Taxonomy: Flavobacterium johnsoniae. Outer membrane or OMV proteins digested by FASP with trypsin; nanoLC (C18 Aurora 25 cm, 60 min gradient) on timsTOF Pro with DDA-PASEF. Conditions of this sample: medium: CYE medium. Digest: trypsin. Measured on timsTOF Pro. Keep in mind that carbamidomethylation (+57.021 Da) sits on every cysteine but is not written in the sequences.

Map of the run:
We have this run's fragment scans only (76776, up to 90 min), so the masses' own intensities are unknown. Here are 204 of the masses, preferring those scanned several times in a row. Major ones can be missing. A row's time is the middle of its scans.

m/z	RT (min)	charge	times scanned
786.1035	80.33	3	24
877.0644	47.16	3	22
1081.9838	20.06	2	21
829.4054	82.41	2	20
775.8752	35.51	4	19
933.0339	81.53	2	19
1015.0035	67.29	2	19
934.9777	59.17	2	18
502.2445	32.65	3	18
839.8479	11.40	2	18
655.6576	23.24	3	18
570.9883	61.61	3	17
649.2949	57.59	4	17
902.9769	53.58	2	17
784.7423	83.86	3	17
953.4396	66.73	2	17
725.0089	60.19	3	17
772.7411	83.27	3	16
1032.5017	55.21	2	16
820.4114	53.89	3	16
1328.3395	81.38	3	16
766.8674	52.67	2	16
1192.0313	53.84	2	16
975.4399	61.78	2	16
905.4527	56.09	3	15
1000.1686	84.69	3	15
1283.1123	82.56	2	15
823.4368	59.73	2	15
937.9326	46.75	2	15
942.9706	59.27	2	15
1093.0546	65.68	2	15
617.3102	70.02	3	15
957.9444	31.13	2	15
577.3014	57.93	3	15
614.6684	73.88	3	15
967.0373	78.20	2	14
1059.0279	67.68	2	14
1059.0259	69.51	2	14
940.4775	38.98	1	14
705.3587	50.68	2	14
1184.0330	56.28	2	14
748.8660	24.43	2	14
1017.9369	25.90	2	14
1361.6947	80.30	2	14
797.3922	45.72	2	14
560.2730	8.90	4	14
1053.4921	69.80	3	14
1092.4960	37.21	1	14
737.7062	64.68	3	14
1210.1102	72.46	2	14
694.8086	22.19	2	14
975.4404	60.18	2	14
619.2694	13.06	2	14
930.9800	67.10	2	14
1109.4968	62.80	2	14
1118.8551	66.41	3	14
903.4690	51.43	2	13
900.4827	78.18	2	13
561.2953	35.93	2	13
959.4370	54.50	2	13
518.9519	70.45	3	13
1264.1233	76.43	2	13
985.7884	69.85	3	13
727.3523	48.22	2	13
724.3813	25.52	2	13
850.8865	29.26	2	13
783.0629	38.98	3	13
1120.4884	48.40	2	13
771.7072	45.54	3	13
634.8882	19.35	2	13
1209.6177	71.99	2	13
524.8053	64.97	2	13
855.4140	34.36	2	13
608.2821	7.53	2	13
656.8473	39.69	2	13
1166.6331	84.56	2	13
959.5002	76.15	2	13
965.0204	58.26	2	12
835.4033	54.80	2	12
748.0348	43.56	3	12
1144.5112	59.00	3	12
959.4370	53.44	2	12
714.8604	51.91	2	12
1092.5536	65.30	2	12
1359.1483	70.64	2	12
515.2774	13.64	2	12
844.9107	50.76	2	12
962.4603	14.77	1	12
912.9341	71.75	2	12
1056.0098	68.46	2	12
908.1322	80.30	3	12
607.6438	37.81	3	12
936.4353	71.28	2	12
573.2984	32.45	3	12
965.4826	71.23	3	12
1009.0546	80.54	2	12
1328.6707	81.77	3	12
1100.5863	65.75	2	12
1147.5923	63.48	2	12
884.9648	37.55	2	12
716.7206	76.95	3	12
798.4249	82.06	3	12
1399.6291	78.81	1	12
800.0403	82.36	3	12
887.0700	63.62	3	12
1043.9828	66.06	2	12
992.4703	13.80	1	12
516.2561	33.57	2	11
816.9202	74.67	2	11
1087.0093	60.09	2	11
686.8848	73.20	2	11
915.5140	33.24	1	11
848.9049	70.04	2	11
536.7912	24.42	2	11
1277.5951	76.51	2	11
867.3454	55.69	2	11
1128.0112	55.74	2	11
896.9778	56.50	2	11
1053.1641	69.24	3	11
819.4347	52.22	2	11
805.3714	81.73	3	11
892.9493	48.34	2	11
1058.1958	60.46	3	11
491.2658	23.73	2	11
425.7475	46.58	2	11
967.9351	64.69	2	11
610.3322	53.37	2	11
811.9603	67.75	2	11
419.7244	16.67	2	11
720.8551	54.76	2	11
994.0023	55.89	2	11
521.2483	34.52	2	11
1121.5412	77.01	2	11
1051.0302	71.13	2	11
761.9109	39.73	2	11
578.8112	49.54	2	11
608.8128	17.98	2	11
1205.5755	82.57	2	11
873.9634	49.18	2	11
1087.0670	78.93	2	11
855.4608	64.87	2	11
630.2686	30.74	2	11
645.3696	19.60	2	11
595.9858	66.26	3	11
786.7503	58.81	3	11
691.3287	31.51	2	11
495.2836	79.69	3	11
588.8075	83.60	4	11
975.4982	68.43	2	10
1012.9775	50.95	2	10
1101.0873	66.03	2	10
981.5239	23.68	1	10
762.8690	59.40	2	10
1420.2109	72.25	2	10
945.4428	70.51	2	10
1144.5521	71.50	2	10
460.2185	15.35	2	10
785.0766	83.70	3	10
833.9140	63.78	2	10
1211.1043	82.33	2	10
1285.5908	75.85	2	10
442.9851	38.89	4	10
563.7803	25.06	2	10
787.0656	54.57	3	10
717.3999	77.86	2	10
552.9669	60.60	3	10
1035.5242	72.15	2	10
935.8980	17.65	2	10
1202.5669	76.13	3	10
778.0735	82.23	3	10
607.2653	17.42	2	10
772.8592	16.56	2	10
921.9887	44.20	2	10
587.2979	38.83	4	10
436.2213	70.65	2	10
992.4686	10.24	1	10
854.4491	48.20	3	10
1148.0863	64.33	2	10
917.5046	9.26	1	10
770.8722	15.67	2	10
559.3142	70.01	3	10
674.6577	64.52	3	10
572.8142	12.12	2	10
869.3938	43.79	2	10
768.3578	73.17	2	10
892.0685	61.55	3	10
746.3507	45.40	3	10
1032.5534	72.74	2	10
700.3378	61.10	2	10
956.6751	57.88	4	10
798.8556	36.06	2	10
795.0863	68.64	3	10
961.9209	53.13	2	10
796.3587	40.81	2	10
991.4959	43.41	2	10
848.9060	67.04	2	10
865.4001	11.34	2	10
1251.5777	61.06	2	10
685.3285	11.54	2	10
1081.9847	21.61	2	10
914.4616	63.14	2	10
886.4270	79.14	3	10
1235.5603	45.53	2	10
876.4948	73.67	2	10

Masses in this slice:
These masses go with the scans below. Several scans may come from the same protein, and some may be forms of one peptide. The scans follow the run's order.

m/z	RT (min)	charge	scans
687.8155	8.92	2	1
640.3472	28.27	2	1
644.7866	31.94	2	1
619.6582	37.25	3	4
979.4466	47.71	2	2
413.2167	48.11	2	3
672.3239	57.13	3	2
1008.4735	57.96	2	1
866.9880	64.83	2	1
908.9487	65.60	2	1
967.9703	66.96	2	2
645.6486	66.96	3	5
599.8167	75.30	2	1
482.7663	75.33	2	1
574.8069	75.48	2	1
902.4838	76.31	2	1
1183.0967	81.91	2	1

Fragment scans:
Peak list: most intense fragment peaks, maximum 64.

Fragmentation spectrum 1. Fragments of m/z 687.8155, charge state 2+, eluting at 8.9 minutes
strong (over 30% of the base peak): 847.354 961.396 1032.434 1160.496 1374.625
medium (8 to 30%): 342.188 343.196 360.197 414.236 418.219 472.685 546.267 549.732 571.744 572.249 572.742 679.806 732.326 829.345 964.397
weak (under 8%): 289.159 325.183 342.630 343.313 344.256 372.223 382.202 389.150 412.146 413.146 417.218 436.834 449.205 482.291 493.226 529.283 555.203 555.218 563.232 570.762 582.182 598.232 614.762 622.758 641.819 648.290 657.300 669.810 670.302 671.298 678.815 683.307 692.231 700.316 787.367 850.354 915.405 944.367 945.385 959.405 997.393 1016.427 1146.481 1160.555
Likeliest peptide: TIQANN[Deamidated]GEEGANR
Match probability: 98%
Could also be: none found
Protein: Phosphoenolpyruvate carboxylase (SAMN05444388_11547, A0A1M5UYW8)
Interpreted peaks: 1160.496 y11; 961.396 y9; 1032.434 y10; 847.354 y8; 1374.625 precursor; 732.326 y7; 571.744 y11-18^2+; 546.267 y5; 343.196 b3; 360.197 y3; 829.345 y8-18; 342.188 y3-18; 472.685 y9-17^2+; 414.236 b4; 289.159 y2; 417.218 y4; 657.300 y6-18; 325.183 b3-18; 678.815 precursor-18^2+; 683.307 b7-17; 944.367 y9-17; 700.316 b7

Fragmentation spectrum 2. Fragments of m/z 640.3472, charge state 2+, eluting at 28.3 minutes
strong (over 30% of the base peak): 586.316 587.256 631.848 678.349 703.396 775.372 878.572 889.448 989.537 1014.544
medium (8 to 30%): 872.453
Likeliest peptide: YKVGETNVLEK
Match probability: 90%
Could also be: none found
Protein: Heavy metal efflux pump, CzcA family (Fjoh_3933, A5FCY3)
Interpreted peaks: 703.396 y6; 889.448 y8; 678.349 b6; 775.372 b7-17; 872.453 y8-17

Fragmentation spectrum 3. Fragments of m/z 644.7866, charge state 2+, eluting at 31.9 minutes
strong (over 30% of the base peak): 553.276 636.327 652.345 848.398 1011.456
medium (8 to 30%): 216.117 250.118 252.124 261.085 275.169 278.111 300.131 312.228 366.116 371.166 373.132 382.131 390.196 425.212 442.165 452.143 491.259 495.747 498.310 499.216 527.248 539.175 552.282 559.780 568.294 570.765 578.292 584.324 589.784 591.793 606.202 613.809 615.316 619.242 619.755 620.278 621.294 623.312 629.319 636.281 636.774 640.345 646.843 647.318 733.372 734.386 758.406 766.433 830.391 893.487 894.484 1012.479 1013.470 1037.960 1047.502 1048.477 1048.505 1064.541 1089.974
Likeliest peptide: NYYDLTEDQK
Match probability: 99%
Could also be: none found
Protein: Phosphoenolpyruvate carboxylase (SAMN05444388_11547, A0A1M5UYW8)
Interpreted peaks: 848.398 y7; 1011.456 y8; 250.118 a2; 636.281 precursor-17^2+; 830.391 y7-18; 390.196 y3; 373.132 int(EDQ); 620.278 y5; 733.372 y6; 278.111 b2; 261.085 b2-17; 539.175 b4-17; 275.169 y2

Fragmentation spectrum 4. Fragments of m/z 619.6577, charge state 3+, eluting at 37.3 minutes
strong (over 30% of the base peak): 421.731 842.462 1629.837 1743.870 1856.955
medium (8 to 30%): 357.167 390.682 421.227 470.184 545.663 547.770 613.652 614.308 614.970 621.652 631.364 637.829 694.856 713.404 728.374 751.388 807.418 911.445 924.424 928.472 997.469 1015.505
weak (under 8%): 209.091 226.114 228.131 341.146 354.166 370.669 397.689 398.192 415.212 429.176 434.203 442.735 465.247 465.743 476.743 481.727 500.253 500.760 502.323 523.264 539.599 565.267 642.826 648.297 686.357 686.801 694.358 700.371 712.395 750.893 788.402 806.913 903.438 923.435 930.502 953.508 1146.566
Likeliest peptide: INELNKESSPNEELIK
Match probability: 99%
Could also be: none found
Protein: Phosphoenolpyruvate carboxylase (SAMN05444388_11547, A0A1M5UYW8)
Interpreted peaks: 1743.870 y15; 842.462 y7; 421.731 y7^2+; 1629.837 y14; 1856.955 precursor; 1015.505 b9; 631.364 y5; 470.184 int(PNEE); 613.652 precursor-18^3+; 421.227 b7^2+; 928.472 b8; 911.445 b8-17; 728.374 y6-17; 547.770 b10-18^2+; 712.395 b6; 228.131 b2; 694.358 y12^2+; 500.760 y9-17^2+ isotope; 500.253 y9-17^2+; 806.913 y14-17^2+; 502.323 y4; 750.893 y13^2+; 465.247 y8^2+; 341.146 int(PNE)

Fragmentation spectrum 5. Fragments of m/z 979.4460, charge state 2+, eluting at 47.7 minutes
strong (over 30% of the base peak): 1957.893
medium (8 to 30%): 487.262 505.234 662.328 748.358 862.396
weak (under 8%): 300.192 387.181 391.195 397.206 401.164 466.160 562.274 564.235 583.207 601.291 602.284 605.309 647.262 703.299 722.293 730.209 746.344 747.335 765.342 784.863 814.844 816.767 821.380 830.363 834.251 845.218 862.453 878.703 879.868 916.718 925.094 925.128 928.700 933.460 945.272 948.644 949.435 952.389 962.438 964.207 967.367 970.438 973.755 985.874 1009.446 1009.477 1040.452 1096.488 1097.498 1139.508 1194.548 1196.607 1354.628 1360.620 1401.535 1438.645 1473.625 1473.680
Likeliest peptide: TVVDADYGQFNSGVNDTR
Match probability: 99%
Could also be: none found
Protein: Heavy metal efflux pump, CzcA family (Fjoh_3933, A5FCY3)
Interpreted peaks: 1957.893 precursor; 748.358 y7; 505.234 y4; 862.396 y8; 821.380 b8; 970.438 precursor-18^2+; 391.195 y3; 300.192 b3; 1097.498 b10 isotope; 1096.488 b10; 1194.548 y11; 397.206 b4-18; 746.344 b7-18; 1009.477 y9; 949.435 b9; 601.291 b6; 401.164 int(VDAD)

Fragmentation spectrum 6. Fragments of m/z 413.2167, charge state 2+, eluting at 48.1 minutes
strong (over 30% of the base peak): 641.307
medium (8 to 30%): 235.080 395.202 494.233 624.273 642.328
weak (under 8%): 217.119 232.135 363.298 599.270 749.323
Likeliest peptide: AIFFDGR
Match probability: 90%
Could also be: none found
Protein: Phosphoenolpyruvate carboxylase (SAMN05444388_11547, A0A1M5UYW8)
Interpreted peaks: 641.307 y5; 494.233 y4; 624.273 y5-17

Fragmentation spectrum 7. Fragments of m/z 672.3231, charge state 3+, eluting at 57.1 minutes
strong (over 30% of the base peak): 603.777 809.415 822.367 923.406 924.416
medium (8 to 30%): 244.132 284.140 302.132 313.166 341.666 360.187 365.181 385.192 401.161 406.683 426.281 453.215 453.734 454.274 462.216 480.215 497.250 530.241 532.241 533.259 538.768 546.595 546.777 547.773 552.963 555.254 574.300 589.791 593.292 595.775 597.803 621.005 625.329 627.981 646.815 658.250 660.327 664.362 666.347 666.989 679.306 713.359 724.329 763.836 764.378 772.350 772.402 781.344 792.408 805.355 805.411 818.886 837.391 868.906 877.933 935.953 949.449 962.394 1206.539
Likeliest peptide: DKPINGPSPWTDNIDSMK
Match probability: 99%
Could also be: none found
Protein: Probable protein-translocating porin PorT (SAMN05444388_101475, A0A1M6QV27)
Interpreted peaks: 603.777 y10^2+; 809.415 b8; 822.367 y7; 924.416 y8 isotope; 923.406 y8; 625.329 b6; 724.329 y13^2+; 480.215 y4; 555.254 y9^2+; 781.344 y14^2+; 805.355 y7-17; 453.734 b9^2+; 772.350 y14-18^2+; 462.216 y8^2+; 313.166 b6^2+; 1206.539 y10; 546.777 b10^2+; 284.140 int(PW); 454.274 b4; 593.292 y5; 244.132 b2; 365.181 y3

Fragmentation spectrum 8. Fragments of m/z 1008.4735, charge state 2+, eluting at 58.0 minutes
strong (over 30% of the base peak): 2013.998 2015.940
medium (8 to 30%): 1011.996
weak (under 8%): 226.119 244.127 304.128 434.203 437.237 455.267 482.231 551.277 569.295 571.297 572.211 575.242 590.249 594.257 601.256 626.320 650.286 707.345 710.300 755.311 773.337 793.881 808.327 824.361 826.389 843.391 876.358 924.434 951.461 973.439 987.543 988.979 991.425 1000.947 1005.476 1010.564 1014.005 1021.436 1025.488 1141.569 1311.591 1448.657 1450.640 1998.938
Likeliest peptide: DKPIN[Deamidated]GPSPWTDNIDSMK
Match probability: 75%
Could also be: none found
Protein: Probable protein-translocating porin PorT (SAMN05444388_101475, A0A1M6QV27), if the peptide is right
Interpreted peaks: 2015.940 precursor; 773.337 y14-17^2+; 569.295 b5; 226.119 b2-18; 626.320 b6; 244.127 b2; 551.277 b5-18; 437.237 b4-17; 826.389 b15^2+; 707.345 y6

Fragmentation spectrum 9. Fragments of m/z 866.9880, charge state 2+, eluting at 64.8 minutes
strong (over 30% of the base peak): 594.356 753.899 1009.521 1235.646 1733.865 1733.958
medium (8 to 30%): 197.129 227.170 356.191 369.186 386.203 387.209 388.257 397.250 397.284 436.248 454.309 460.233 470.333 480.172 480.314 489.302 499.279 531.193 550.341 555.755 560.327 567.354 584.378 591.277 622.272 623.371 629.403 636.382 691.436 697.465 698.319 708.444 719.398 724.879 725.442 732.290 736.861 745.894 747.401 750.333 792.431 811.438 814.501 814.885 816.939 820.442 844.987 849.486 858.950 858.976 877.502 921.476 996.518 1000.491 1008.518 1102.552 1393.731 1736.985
Likeliest peptide: LLLGTNLSTTTETIQK
Match probability: 99%
Could also be: none found
Protein: Heavy metal efflux pump, CzcA family (Fjoh_3933, A5FCY3)
Interpreted peaks: 594.356 b6-18; 753.899 y14^2+; 1235.646 y11; 1008.518 y9; 921.476 y8; 820.442 y7; 480.314 b5-18; 489.302 y4; 1393.731 y13; 397.284 b4; 388.257 y3; 719.398 y6; 725.442 b7; 386.203 int(LGTN)

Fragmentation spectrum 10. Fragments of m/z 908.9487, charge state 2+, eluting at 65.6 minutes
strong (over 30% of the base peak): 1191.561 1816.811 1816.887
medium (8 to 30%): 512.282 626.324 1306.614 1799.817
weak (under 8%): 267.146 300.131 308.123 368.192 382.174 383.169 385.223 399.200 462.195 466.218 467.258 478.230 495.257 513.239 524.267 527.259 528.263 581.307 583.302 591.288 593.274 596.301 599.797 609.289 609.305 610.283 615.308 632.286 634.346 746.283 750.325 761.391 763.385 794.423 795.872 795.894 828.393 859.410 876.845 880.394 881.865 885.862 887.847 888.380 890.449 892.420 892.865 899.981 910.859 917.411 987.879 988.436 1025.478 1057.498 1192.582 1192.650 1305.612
Likeliest peptide: VQGNLNPADFENEITR
Match probability: 90%
Could also be: none found
Protein: Phosphoenolpyruvate carboxylase (SAMN05444388_11547, A0A1M5UYW8)
Interpreted peaks: 1816.887 precursor; 1191.561 y10; 626.324 b6; 512.282 b5; 495.257 b5-17; 1305.612 y11; 609.305 b6-17; 267.146 b3-18; 892.420 b9-17; 399.200 b4; 794.423 b8; 615.308 y5-17; 859.410 y15^2+; 300.131 int(QGN); 890.449 y7-18; 761.391 y6; 382.174 b4-17

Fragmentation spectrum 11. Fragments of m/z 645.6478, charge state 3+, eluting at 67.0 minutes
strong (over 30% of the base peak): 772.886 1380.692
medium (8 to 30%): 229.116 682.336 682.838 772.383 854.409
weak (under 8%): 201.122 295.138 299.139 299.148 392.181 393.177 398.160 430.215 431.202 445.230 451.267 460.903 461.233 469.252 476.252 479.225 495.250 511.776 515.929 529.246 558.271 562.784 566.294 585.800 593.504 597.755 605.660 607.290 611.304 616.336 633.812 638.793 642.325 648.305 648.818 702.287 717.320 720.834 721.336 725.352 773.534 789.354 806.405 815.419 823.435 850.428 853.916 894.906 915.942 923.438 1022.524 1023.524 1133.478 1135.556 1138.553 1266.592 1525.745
Likeliest peptide: DLYYPNFAQEKDYLR
Match probability: 99%
Could also be: none found
Protein: Probable protein-translocating porin PorT (SAMN05444388_101475, A0A1M6QV27)
Interpreted peaks: 1380.692 y11; 682.838 y11-17^2+ isotope; 772.383 y12^2+; 229.116 b2; 682.336 y11-17^2+; 1525.745 y12-18; 642.325 y10^2+; 566.294 y4; 853.916 y13^2+; 451.267 y3; 476.252 y7^2+; 392.181 b3; 633.812 y10-17^2+; 1266.592 y10-17; 806.405 y6-17; 1022.524 y8; 201.122 a2; 823.435 y6; 558.271 int(PNFAQ); 511.776 y8^2+

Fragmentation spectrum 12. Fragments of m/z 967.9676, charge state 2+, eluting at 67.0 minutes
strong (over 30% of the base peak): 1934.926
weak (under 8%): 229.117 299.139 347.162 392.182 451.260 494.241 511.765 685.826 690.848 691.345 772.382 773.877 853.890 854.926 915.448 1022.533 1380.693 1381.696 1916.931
Same neutral mass as scan 11, at another charge and at about the same time. Recurring here: that scan's b2, b3, y3, y8, y8^2+, y11 and y12^2+.
Likeliest peptide: DLYYPNFAQEKDYLR
Match probability: 90%
Could also be: none found
Protein: Probable protein-translocating porin PorT (SAMN05444388_101475, A0A1M6QV27)
Interpreted peaks: 1934.926 precursor; 772.382 y12^2+; 1022.533 y8; 392.182 b3; 690.848 y11^2+; 451.260 y3; 1381.696 y11 isotope; 229.117 b2; 511.765 y8^2+; 1380.693 y11

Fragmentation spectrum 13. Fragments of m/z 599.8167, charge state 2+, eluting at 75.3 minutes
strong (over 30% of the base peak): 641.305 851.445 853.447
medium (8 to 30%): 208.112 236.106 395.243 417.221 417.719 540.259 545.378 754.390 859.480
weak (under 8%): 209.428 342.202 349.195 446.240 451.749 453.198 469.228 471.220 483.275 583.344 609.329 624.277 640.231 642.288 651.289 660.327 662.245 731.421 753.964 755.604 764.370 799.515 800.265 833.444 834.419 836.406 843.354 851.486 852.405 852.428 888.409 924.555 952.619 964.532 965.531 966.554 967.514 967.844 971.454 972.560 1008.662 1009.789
Likeliest peptide: SFLPLTAYMR
Match probability: 99%
Could also be: none found
Protein: Phosphoenolpyruvate carboxylase (SAMN05444388_11547, A0A1M5UYW8)
Interpreted peaks: 641.305 y5; 851.445 y7; 540.259 y4; 754.390 y6; 417.719 y7-17^2+; 417.221 y7-18^2+; 834.419 y7-17; 833.444 y7-18; 624.277 y5-17; 469.228 y3; 964.532 y8

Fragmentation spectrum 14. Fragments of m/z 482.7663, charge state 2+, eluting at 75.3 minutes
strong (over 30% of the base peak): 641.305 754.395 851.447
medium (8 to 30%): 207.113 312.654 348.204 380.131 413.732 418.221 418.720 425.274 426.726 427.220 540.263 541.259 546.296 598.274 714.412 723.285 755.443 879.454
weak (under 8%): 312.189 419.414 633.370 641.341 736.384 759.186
Against scan 13, the neutral mass is about 234.10 Da lighter. Shared peaks include that scan's y4, y5, y6 and y7.
Likeliest peptide: LPLTAYMR
Match probability: 99%
Could also be: none found
Protein: Phosphoenolpyruvate carboxylase (SAMN05444388_11547, A0A1M5UYW8)
Interpreted peaks: 754.395 y6; 641.305 y5; 851.447 y7; 540.263 y4; 546.296 int(PLTAY); 425.274 b4; 736.384 y6-18

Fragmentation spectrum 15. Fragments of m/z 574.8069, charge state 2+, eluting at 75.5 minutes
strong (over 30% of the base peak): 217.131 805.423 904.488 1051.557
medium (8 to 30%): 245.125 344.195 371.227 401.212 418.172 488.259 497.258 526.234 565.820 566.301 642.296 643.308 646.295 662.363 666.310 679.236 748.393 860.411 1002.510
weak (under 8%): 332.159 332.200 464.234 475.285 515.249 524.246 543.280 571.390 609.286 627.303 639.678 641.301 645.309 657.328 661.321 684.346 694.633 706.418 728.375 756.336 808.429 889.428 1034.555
Likeliest peptide: PFVGSWSQLK
Match probability: 99%
Could also be: none found
Protein: Phosphoenolpyruvate carboxylase (SAMN05444388_11547, A0A1M5UYW8)
Interpreted peaks: 904.488 y8; 1051.557 y9; 805.423 y7; 217.131 a2; 566.301 precursor-17^2+; 344.195 b3; 748.393 y6; 245.125 b2; 1002.510 b9; 401.212 b4; 418.172 int(GSWS); 371.227 y3-17; 488.259 b5; 475.285 y4; 889.428 b8

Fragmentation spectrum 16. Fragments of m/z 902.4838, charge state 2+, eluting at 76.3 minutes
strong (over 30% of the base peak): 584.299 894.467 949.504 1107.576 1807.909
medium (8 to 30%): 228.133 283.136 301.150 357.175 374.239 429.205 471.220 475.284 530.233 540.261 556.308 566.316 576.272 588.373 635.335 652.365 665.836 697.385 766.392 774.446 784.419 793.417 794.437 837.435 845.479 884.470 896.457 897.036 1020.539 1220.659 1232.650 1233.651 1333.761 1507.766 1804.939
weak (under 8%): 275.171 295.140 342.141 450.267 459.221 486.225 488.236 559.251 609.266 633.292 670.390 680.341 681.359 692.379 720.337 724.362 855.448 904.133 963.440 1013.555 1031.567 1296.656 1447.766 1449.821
Likeliest peptide: NIENLLSAGVTNQVFGK
Match probability: 99%
Could also be: none found
Protein: Phosphoenolpyruvate carboxylase (SAMN05444388_11547, A0A1M5UYW8)
Interpreted peaks: 949.504 y9; 1107.576 y11; 894.467 b9-18; 584.299 b5; 784.419 b7; 357.175 b3; 697.385 b6; 1020.539 y10; 845.479 y16^2+; 228.133 b2; 1220.659 y12; 556.308 a5; 837.435 b8-18; 471.220 b4; 793.417 y7; 1333.761 y13; 450.267 y4; 692.379 y6; 855.448 b8; 1447.766 y14

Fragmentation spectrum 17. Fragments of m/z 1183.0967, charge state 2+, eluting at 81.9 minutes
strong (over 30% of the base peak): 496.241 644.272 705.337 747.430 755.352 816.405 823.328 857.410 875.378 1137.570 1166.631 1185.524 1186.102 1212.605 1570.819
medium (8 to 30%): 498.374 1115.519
Likeliest peptide: NELSAEETQILTQLADLGYEK
Match probability: 60%
Could also be: none found
Protein: Phosphoenolpyruvate carboxylase (SAMN05444388_11547, A0A1M5UYW8), if the peptide is right
Interpreted peaks: 496.241 y4; 1137.570 y10; 1570.819 b14; 1115.519 b10

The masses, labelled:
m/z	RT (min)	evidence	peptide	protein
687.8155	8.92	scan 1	TIQANN[Deamidated]GEEGANR	Phosphoenolpyruvate carboxylase (A0A1M5UYW8)
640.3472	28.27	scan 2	YKVGETNVLEK	Heavy metal efflux pump, CzcA family (A5FCY3)
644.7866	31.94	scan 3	NYYDLTEDQK	Phosphoenolpyruvate carboxylase (A0A1M5UYW8)
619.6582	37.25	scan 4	INELNKESSPNEELIK	Phosphoenolpyruvate carboxylase (A0A1M5UYW8)
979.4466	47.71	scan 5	TVVDADYGQFNSGVNDTR	Heavy metal efflux pump, CzcA family (A5FCY3)
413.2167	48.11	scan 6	AIFFDGR	Phosphoenolpyruvate carboxylase (A0A1M5UYW8)
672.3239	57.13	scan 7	DKPINGPSPWTDNIDSMK	Probable protein-translocating porin PorT (A0A1M6QV27)
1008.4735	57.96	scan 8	DKPIN[Deamidated]GPSPWTDNIDSMK (uncertain)	Probable protein-translocating porin PorT (A0A1M6QV27), if the peptide is right
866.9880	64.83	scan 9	LLLGTNLSTTTETIQK	Heavy metal efflux pump, CzcA family (A5FCY3)
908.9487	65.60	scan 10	VQGNLNPADFENEITR	Phosphoenolpyruvate carboxylase (A0A1M5UYW8)
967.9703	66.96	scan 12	DLYYPNFAQEKDYLR	Probable protein-translocating porin PorT (A0A1M6QV27)
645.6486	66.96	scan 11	DLYYPNFAQEKDYLR	Probable protein-translocating porin PorT (A0A1M6QV27)
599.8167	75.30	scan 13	SFLPLTAYMR	Phosphoenolpyruvate carboxylase (A0A1M5UYW8)
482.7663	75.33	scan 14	LPLTAYMR	Phosphoenolpyruvate carboxylase (A0A1M5UYW8)
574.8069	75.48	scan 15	PFVGSWSQLK	Phosphoenolpyruvate carboxylase (A0A1M5UYW8)
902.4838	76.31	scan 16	NIENLLSAGVTNQVFGK	Phosphoenolpyruvate carboxylase (A0A1M5UYW8)
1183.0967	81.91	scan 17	NELSAEETQILTQLADLGYEK (uncertain)	Phosphoenolpyruvate carboxylase (A0A1M5UYW8), if the peptide is right

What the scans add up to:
- Scans 1, 3, 4, 6, 10, 13, 14, 15 and 16: 9 peptides of Phosphoenolpyruvate carboxylase (SAMN05444388_11547, A0A1M5UYW8). These scans cover residues 388-397, 404-419, 430-442, 550-556, 605-621, 694-703, 752-761 and 825-840 of its 861 residues. Scan 17 may belong here too.
- Scans 2, 5 and 9: 3 peptides of Heavy metal efflux pump, CzcA family (Fjoh_3933, A5FCY3). These scans cover residues 578-593, 1111-1128 and 1205-1215 of its 1459 residues.
- Scans 7, 11 and 12: 2 peptides of Probable protein-translocating porin PorT (SAMN05444388_101475, A0A1M6QV27). These scans cover residues 102-116 and 209-226 of its 237 residues. Scan 8 may belong here too.